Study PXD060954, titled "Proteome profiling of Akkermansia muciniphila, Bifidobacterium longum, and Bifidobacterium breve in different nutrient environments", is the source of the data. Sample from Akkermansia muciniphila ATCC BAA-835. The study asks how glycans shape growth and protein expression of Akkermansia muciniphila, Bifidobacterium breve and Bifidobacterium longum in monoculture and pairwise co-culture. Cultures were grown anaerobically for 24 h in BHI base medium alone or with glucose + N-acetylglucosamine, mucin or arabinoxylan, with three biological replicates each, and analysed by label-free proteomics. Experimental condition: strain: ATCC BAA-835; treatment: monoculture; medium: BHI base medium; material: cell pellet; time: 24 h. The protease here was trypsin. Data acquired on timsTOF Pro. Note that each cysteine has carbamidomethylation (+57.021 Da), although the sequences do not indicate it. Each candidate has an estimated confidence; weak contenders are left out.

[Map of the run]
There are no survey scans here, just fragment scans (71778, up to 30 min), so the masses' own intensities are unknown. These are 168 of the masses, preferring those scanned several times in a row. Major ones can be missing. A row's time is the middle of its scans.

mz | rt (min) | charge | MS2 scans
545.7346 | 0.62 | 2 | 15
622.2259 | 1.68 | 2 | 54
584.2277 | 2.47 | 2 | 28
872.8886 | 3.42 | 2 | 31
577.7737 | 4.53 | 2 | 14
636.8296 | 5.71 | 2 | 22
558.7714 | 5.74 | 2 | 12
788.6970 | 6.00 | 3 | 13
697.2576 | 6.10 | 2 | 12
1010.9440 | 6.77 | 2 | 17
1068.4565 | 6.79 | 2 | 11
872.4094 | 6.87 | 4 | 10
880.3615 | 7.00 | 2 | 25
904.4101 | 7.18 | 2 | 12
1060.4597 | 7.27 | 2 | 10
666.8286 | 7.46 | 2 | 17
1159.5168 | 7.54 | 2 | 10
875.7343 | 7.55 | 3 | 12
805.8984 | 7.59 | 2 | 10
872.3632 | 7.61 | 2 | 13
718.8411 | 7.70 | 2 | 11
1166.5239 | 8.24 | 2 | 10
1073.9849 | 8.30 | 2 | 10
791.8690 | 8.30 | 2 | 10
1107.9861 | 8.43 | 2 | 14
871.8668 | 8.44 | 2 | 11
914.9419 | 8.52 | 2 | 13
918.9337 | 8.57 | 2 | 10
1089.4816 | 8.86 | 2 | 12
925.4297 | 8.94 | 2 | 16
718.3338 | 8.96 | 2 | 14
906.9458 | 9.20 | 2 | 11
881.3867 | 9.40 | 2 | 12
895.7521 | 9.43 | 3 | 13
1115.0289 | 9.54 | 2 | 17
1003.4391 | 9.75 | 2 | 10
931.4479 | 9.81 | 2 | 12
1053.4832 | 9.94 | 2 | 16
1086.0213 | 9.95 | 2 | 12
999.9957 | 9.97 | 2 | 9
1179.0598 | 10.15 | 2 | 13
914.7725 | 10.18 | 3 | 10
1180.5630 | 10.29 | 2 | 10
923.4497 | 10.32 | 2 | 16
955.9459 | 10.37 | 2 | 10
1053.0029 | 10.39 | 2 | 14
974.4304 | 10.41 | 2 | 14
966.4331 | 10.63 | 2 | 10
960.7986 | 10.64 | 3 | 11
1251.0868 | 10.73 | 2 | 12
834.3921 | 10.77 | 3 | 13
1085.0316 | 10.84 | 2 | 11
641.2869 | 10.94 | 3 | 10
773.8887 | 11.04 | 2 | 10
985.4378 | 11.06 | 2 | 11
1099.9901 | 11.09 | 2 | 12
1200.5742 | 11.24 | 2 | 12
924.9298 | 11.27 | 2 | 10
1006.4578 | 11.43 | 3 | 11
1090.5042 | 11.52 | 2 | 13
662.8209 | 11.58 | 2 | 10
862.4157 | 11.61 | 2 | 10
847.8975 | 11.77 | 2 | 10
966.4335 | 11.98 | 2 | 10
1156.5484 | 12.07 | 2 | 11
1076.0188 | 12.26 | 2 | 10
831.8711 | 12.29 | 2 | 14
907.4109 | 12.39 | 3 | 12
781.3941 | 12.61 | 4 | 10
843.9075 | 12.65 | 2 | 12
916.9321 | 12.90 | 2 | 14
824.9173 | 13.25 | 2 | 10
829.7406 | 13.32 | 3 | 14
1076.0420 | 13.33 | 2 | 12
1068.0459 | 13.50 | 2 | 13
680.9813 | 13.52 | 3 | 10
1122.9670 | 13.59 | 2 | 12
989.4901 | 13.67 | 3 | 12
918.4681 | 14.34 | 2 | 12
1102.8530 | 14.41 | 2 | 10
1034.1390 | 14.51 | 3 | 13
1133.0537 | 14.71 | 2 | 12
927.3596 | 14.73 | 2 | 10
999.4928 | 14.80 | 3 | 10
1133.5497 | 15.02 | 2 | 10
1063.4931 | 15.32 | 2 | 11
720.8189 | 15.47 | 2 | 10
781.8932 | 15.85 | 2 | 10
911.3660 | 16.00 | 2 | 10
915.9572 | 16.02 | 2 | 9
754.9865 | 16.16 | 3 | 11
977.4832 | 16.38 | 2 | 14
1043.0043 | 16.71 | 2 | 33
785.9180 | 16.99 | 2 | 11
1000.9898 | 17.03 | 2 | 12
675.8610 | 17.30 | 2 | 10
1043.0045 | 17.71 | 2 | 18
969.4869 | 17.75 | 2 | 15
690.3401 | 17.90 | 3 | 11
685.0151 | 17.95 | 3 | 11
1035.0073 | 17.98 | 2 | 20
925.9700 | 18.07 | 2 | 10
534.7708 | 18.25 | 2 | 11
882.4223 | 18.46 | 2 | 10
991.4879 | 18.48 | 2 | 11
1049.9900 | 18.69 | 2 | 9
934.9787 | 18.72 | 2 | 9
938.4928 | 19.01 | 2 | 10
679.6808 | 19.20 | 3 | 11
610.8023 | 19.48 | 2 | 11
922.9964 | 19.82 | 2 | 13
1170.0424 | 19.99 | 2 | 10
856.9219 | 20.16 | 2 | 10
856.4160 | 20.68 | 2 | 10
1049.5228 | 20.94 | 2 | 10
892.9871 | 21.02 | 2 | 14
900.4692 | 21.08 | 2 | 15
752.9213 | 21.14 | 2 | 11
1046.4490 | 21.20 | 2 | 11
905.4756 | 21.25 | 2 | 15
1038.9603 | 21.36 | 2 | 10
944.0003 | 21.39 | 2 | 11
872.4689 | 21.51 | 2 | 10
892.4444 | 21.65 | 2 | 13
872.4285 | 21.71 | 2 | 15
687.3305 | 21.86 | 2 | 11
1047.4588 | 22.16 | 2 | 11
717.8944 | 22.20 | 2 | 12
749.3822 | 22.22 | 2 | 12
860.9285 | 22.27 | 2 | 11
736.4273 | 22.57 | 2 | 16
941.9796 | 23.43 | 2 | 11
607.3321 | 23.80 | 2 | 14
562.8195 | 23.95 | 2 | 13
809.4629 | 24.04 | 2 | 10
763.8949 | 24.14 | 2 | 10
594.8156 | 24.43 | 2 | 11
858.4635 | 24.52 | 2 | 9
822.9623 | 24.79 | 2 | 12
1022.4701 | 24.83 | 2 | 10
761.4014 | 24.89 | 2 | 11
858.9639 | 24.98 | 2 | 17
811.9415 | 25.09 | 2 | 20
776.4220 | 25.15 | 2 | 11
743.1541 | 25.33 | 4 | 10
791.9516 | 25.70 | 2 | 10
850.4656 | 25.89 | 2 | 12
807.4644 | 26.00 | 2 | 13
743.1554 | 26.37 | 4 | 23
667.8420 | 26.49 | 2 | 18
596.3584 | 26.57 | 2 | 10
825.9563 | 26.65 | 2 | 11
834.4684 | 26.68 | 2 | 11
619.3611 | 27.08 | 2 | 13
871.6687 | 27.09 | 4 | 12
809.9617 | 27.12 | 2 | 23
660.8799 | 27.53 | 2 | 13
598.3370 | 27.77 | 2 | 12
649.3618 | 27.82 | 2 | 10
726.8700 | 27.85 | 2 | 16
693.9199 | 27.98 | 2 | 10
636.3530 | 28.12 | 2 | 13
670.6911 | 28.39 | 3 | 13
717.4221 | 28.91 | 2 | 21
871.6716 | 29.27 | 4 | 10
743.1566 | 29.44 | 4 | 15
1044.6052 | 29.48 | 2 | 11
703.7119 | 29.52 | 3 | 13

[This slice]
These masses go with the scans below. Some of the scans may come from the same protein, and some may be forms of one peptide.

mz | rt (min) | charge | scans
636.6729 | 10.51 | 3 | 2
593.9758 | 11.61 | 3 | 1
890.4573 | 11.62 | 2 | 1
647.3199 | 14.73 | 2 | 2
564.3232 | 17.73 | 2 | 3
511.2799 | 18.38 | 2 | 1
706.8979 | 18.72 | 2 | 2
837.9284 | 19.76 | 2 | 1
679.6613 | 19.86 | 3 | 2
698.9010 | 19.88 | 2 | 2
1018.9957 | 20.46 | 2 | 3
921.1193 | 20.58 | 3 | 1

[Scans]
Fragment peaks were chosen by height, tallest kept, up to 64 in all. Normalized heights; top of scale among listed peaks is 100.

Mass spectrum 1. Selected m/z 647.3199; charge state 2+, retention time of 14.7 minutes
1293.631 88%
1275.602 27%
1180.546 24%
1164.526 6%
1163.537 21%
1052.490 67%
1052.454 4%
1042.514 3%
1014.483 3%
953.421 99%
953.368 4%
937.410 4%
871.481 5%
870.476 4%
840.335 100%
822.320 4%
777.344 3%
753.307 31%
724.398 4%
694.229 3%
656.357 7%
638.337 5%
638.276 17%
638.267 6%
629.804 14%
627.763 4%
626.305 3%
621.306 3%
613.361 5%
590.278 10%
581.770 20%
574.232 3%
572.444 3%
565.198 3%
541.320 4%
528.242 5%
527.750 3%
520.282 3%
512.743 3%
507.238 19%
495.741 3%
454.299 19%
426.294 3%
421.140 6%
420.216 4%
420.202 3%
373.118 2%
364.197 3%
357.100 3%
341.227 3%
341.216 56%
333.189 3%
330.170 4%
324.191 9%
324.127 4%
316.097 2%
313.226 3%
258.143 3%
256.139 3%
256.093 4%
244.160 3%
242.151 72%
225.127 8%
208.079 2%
Ions assigned:
y4 420.20
y5 507.24
y6 638.28
y7 753.31
y8 840.34
y9 953.42
y10 1052.49
y11 1180.55
b2 242.15
b3 341.22
b4 454.30
b6 656.36
y2-H2O 258.14
y8-H2O 822.32
y11-H2O 2+ 581.77
b3-NH3 324.19
b6-H2O 638.34
a3 313.23
parent 1293.63
Match: LQVLSDMSGSEK (0.99)
From: Ribosome-binding ATPase YchF (ychF, B2UNH1)

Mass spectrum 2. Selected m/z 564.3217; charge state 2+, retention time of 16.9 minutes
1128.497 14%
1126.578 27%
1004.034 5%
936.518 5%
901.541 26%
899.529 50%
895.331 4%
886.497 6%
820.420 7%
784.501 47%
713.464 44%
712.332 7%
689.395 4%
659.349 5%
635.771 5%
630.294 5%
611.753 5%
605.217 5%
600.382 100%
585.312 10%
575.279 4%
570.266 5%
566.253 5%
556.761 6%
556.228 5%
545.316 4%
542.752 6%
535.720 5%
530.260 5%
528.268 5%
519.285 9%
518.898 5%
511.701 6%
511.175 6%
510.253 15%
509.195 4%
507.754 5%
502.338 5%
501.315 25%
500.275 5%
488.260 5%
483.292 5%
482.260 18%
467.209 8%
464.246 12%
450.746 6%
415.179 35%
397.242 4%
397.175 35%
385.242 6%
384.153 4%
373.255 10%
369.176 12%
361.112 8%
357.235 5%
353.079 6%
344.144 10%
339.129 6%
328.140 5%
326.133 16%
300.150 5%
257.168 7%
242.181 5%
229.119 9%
Ions assigned:
y3 373.26
y4 501.32
y5 600.38
y6 713.46
y6 2+ 357.24
y7 784.50
y8 899.53
b2 229.12
b3 344.14
b4 415.18
b5 528.27
b3-H2O 326.13
b4-H2O 397.18
b5-H2O 510.25
Match: EVDAIVQVVR (0.99)
From: Ribosome-binding ATPase YchF (ychF, B2UNH1)

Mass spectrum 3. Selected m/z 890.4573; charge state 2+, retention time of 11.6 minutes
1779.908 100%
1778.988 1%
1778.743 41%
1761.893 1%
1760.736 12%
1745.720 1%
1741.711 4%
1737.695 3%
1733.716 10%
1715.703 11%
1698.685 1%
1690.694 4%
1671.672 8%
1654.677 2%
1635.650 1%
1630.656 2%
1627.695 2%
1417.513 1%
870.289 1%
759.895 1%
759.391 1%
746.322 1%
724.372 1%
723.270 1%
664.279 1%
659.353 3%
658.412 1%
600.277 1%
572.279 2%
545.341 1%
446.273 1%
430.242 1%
Ions assigned:
y4 446.27
y5 545.34
y12 2+ 659.35
y14 2+ 759.39
b5 600.28
b13 2+ 724.37
a5 572.28
parent 1779.91
y14 2+ isotope 759.90
Match: YVAEHHNAEAIVISAR (0.90)
From: Ribosome-binding ATPase YchF (ychF, B2UNH1)

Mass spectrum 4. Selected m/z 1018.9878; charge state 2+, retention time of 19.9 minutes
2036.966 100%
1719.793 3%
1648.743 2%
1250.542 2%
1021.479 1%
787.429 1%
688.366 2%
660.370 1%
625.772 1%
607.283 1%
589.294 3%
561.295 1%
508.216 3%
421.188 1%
Ions assigned:
y4 421.19
y5 508.22
y6 607.28
y11 1250.54
y11 2+ 625.77
y15 1648.74
y16 1719.79
b6 589.29
b7 688.37
b8 787.43
a7 660.37
parent 2036.97
Match: GFIAAEVVHYDDLVSCGGK (0.90)
From: Ribosome-binding ATPase YchF (ychF, B2UNH1)

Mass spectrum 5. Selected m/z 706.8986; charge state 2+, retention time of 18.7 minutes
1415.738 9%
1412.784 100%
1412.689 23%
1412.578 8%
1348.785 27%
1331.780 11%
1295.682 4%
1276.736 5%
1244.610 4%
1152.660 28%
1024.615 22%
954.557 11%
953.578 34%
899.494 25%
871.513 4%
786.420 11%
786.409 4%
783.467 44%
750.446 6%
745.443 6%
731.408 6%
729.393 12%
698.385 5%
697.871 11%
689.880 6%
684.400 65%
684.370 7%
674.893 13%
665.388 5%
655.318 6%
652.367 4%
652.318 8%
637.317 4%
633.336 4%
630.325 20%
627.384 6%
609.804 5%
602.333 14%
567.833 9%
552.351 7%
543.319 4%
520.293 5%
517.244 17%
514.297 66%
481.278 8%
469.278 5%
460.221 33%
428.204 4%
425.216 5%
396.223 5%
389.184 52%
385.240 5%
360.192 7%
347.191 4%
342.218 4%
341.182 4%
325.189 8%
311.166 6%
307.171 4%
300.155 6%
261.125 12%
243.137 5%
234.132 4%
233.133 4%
Ions assigned:
y5 514.30
y6 627.38
y7 684.40
y8 783.47
y10 953.58
y11 1024.62
y12 1152.66
b2 261.13
b3 389.18
b4 460.22
b5 517.24
b6 630.33
b7 729.39
b8 786.42
b9 899.49
b4-CH4SO 396.22
a2 233.13
a6 602.33
parent-NH3 2+ 698.39
parent 1412.78
Match: M(ox)LQAGIVGLPNVGK (0.99)
From: Ribosome-binding ATPase YchF (ychF, B2UNH1)

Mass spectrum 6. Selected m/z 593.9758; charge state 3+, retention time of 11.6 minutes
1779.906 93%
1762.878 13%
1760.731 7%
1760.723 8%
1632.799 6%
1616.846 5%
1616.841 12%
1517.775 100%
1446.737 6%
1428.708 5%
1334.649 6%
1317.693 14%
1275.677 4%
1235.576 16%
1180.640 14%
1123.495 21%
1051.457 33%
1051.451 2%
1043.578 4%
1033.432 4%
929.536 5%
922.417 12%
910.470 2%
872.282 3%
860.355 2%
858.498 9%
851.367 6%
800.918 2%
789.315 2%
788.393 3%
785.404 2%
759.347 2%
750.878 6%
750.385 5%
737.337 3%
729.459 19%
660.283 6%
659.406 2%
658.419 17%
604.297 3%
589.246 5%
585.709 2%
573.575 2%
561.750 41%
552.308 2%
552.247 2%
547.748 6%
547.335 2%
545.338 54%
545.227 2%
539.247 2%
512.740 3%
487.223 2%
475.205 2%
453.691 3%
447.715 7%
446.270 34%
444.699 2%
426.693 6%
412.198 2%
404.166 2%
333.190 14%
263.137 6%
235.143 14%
Ions assigned:
y3 333.19
y4 446.27
y5 545.34
y6 658.42
y7 729.46
y8 858.50
y9 929.54
y10 1043.58
y11 1180.64
y12 1317.69
y13 1446.74
y14 1517.78
y15 1616.85
b2 263.14
b6 737.34
b7 851.37
b8 922.42
b9 1051.46
b10 2+ 561.75
b11 1235.58
b12 1334.65
y14-H2O 2+ 750.39
y14-NH3 2+ 750.88
a2 235.14
parent 1779.91
int(EHH) 404.17
int(AEHH) 475.21
Match: YVAEHHNAEAIVISAR (0.99)
From: Ribosome-binding ATPase YchF (ychF, B2UNH1)

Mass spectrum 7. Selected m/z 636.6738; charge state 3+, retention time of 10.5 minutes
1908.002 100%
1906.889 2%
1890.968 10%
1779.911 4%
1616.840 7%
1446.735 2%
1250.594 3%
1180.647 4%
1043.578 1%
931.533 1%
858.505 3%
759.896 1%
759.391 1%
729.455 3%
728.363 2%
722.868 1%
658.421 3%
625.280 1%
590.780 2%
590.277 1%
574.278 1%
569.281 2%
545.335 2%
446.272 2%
Compared with scan 6, this peptide measures about 128.09 Da heavier. Shared peaks include scan 6's y5, y6, y7, y8, y10, y11, y13 and y15.
Ions assigned:
y4 446.27
y5 545.34
y6 658.42
y7 729.46
y8 858.51
y10 1043.58
y11 1180.65
y13 1446.74
y14 2+ 759.39
y15 1616.84
y16 1779.91
b6 728.36
b10 2+ 590.28
b11 1250.59
b5-NH3 574.28
b13-H2O 2+ 722.87
parent 1908.00
y14 2+ isotope 759.90
Match: KYVAEHHNAEAIVISAR (0.99)
From: Ribosome-binding ATPase YchF (ychF, B2UNH1)

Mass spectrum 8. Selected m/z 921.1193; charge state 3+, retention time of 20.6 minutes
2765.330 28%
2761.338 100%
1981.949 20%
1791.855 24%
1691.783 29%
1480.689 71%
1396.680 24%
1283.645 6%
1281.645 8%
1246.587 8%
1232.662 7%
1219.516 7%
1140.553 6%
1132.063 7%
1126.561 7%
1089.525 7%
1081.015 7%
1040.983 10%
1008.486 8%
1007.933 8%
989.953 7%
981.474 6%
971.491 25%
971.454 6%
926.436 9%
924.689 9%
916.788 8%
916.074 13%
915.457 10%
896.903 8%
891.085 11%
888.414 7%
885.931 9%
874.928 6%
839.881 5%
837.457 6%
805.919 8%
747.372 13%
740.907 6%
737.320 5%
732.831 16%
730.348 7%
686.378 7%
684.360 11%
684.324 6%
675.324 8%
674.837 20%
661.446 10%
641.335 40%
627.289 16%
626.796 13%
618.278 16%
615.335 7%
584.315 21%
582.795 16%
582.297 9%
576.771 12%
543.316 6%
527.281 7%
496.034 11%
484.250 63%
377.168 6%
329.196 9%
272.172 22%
Ions assigned:
y2 272.17
y4 484.25
y6 684.36
y9 971.49
y12 1281.65
y12 2+ 641.34
y13 1396.68
y15 2+ 805.92
y16 2+ 885.93
y19 2+ 1089.53
b6 584.32
b7 747.37
b11 2+ 626.80
b13 1480.69
b15 1691.78
b18 2+ 989.95
y10-NH3 2+ 527.28
b7-NH3 730.35
b11-NH3 2+ 618.28
b20-H2O 2+ 1081.02
parent-NH3 3+ 915.46
parent 2761.34
Match: KAQAANYPFCTIDPNVGMVTVPDPR (0.99)
From: Ribosome-binding ATPase YchF (ychF, B2UNH1)

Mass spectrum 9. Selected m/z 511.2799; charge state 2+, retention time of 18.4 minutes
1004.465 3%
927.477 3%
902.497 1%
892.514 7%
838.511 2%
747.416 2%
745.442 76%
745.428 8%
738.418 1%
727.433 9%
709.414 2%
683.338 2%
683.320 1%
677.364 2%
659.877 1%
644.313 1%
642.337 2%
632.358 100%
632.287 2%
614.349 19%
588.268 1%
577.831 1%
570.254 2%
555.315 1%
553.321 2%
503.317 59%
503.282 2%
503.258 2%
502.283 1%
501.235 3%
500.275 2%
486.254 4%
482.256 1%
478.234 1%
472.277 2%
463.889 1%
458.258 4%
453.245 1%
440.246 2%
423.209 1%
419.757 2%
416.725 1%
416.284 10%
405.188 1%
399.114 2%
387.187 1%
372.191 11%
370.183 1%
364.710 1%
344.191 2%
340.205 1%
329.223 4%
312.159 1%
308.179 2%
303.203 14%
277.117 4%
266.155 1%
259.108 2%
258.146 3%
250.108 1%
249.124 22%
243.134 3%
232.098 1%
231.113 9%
Ions assigned:
y3 303.20
y4 416.28
y5 503.32
y6 632.36
y7 745.44
y8 892.51
b2 277.12
y6-H2O 614.35
y7-H2O 727.43
y7-NH3 2+ 364.71
b2-H2O 259.11
b3-H2O 372.19
b4-H2O 501.24
b5-H2O 588.27
a2 249.12
int(LE) 243.13
int(SLG) 258.15
int(ESLG) 387.19
Match: EFLESLGVK (0.99)
From: Ribosome-binding ATPase YchF (ychF, B2UNH1)

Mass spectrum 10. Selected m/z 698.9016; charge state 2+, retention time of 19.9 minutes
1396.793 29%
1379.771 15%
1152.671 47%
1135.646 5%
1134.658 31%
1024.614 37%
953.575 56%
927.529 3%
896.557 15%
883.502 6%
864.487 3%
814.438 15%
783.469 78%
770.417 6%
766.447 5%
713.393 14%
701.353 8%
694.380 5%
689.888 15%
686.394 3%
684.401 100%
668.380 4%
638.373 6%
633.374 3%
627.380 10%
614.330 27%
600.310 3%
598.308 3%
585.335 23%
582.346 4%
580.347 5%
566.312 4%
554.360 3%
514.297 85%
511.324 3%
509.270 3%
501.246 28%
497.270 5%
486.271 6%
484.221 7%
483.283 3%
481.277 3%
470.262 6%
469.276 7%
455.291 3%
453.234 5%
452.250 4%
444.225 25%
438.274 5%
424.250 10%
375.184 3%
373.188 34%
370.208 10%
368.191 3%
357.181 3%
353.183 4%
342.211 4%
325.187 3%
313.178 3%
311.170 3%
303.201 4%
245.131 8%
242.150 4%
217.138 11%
Compared with scan 5, this peptide measures about 15.99 Da lighter. The peaks in common include that scan's y5, y6, y7, y8, y10, y11 and y12. Shifted by that mass: scan 5's b2 to 245.13, b3 to 373.19, b4 to 444.23, b5 to 501.25, b6 to 614.33.
Ions assigned:
y3 303.20
y5 514.30
y6 627.38
y7 684.40
y8 783.47
y9 896.56
y10 953.58
y11 1024.61
y12 1152.67
y13 2+ 633.37
b2 245.13
b3 373.19
b4 444.23
b5 501.25
b6 614.33
b7 713.39
b8 770.42
b9 883.50
y5-NH3 497.27
y8-NH3 766.45
y12-NH3 1135.65
b5-NH3 484.22
a2 217.14
parent-H2O 2+ 689.89
parent 1396.79
int(LQ) 242.15
int(PNV) 311.17
int(LPN) 325.19
int(PNVG) 368.19
int(LQAG) 370.21
Match: MLQAGIVGLPNVGK (0.99)
From: Ribosome-binding ATPase YchF (ychF, B2UNH1)

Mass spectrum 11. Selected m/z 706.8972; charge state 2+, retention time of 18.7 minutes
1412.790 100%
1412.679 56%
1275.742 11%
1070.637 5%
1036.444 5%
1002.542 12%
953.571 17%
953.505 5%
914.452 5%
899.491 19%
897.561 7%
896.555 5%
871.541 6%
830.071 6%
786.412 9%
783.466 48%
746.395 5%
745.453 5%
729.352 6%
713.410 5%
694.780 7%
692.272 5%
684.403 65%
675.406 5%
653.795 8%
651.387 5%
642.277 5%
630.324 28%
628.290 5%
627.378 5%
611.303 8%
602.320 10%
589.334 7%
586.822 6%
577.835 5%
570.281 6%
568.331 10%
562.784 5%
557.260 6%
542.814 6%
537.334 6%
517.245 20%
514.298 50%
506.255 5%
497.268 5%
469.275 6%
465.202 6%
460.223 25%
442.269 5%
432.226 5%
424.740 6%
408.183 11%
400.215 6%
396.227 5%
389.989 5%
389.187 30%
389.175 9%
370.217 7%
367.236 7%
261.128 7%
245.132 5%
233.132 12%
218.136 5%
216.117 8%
The same precursor as scan 5 and at about the same time. Recurring here: that scan's b6, b8, b9, y5, y6, y7, y8 and y10.
Ions assigned:
y5 514.30
y6 627.38
y7 684.40
y8 783.47
y9 896.56
y10 953.57
b2 261.13
b3 389.19
b4 460.22
b5 517.25
b6 630.32
b8 786.41
b9 899.49
y4-NH3 400.22
y5-NH3 497.27
y12-NH3 2+ 568.33
a2 233.13
a4 432.23
parent 1412.79
int(VGLP) 367.24
Match: M(ox)LQAGIVGLPNVGK (0.99)
From: Ribosome-binding ATPase YchF (ychF, B2UNH1)

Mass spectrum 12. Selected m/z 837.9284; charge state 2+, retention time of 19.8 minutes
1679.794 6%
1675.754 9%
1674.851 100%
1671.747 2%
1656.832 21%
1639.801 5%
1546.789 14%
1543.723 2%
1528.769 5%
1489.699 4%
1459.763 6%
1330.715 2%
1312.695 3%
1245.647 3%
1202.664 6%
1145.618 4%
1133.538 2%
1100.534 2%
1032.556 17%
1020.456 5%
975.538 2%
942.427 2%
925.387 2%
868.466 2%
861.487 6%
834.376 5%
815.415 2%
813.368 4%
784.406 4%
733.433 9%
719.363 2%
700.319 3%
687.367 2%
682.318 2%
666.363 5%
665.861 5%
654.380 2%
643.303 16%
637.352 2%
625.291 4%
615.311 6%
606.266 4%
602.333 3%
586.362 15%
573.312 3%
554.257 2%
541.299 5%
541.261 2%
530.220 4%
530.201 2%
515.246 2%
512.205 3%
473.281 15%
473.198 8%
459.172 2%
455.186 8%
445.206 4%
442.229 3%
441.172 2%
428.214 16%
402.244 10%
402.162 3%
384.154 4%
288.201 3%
Ions assigned:
y2 288.20
y3 402.24
y4 473.28
y5 586.36
y6 733.43
y7 861.49
y8 975.54
y9 1032.56
y11 1202.66
y12 2+ 637.35
y13 1330.72
y13 2+ 665.86
y14 1459.76
y15 1546.79
b5 402.16
b6 473.20
b7 530.22
b8 643.30
b9 700.32
b11 942.43
y15-H2O 1528.77
b5-H2O 384.15
b6-H2O 455.19
b7-H2O 512.21
b8-H2O 625.29
b9-H2O 682.32
b11-NH3 925.39
a6 445.21
a8 615.31
parent 1674.85
y13 2+ isotope 666.36
Match: GASEGAGLGNQFLANIR (0.99)
From: Ribosome-binding ATPase YchF (ychF, B2UNH1)
Further peaks fit a co-eluting peptide: LAQEVLWDISNEEK [z=2] - b4 442.23, b5 541.30, b6 654.38, y7 834.38, y8 1020.46, y9 1133.54

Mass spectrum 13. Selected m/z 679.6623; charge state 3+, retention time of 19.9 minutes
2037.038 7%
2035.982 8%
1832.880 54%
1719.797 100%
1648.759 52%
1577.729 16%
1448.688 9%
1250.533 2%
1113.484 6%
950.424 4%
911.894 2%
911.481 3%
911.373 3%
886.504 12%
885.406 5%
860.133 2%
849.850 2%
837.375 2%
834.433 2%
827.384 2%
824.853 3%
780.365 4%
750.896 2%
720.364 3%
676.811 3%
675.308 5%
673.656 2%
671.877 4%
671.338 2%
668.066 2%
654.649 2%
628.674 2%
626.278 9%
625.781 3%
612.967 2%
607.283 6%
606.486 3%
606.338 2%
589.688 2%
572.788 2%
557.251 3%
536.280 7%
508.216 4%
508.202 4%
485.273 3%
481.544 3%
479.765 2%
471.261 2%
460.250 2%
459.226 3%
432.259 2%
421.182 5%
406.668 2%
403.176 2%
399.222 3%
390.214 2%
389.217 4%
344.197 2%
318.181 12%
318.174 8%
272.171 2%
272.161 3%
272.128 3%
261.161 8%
Same neutral mass as scan 4, at another charge and at about the same time. The peaks in common include scan 4's y4, y5, y6, y11, y11 2+, y15 and y16.
Ions assigned:
y3 261.16
y4 421.18
y5 508.22
y6 607.28
y7 720.36
y9 950.42
y10 1113.48
y10 2+ 557.25
y11 1250.53
y11 2+ 625.78
y12 2+ 675.31
y13 1448.69
y14 1577.73
y15 1648.76
y16 1719.80
y17 1832.88
b3 318.18
b4 389.22
b5 460.25
y4-H2O 403.18
y14-H2O 2+ 780.37
a5 432.26
parent-H2O 3+ 673.66
int(AEVV) 399.22
Match: GFIAAEVVHYDDLVSCGGK (0.99)
From: Ribosome-binding ATPase YchF (ychF, B2UNH1)

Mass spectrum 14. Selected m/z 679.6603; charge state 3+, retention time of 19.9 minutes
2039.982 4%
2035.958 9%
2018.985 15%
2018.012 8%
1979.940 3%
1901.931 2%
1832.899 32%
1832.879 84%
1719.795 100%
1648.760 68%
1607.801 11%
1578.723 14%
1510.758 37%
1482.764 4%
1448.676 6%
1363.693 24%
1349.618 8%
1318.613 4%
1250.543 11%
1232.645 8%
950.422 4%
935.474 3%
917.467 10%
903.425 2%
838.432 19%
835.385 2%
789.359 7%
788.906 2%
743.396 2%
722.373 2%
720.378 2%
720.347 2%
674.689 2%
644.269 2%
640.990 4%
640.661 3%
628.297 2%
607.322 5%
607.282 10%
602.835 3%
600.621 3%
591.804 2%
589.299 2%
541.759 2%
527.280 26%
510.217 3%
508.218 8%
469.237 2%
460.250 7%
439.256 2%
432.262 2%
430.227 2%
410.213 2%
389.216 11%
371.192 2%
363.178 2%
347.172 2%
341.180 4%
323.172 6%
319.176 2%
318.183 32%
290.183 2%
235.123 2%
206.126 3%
Same neutral mass as scan 4, in a different charge state and at about the same time. Recurring here: that scan's b6, y5, y6, y11, y15 and y16.
Ions assigned:
y5 508.22
y6 607.28
y7 720.38
y8 835.39
y9 950.42
y11 1250.54
y12 1349.62
y13 1448.68
y14 2+ 789.36
y15 1648.76
y16 1719.80
y17 1832.88
y18 1979.94
b3 318.18
b4 389.22
b5 460.25
b6 589.30
a3 290.18
a5 432.26
int(AAEV) 371.19
Match: GFIAAEVVHYDDLVSCGGK (0.99)
From: Ribosome-binding ATPase YchF (ychF, B2UNH1)

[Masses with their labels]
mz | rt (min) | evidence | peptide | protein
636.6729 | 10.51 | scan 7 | KYVAEHHNAEAIVISAR | ychF
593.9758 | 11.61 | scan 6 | YVAEHHNAEAIVISAR | ychF
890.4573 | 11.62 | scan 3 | YVAEHHNAEAIVISAR | ychF
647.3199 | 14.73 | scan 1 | LQVLSDMSGSEK | ychF
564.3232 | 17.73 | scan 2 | EVDAIVQVVR | ychF
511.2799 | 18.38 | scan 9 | EFLESLGVK | ychF
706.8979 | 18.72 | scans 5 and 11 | M(ox)LQAGIVGLPNVGK | ychF
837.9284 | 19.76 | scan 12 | GASEGAGLGNQFLANIR | ychF
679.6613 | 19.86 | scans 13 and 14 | GFIAAEVVHYDDLVSCGGK | ychF
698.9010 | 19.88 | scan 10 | MLQAGIVGLPNVGK | ychF
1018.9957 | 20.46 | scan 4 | GFIAAEVVHYDDLVSCGGK | ychF
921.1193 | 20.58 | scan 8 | KAQAANYPFCTIDPNVGMVTVPDPR | ychF

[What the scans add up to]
- Scans 1, 2, 3, 4, 5, 6, 7, 8, 9, 10, 11, 12, 13 and 14: 9 peptides of Ribosome-binding ATPase YchF (ychF, B2UNH1). These scans cover residues 1-14, 26-62, 79-105, 233-249, 264-272 and 325-343 of its 373 residues.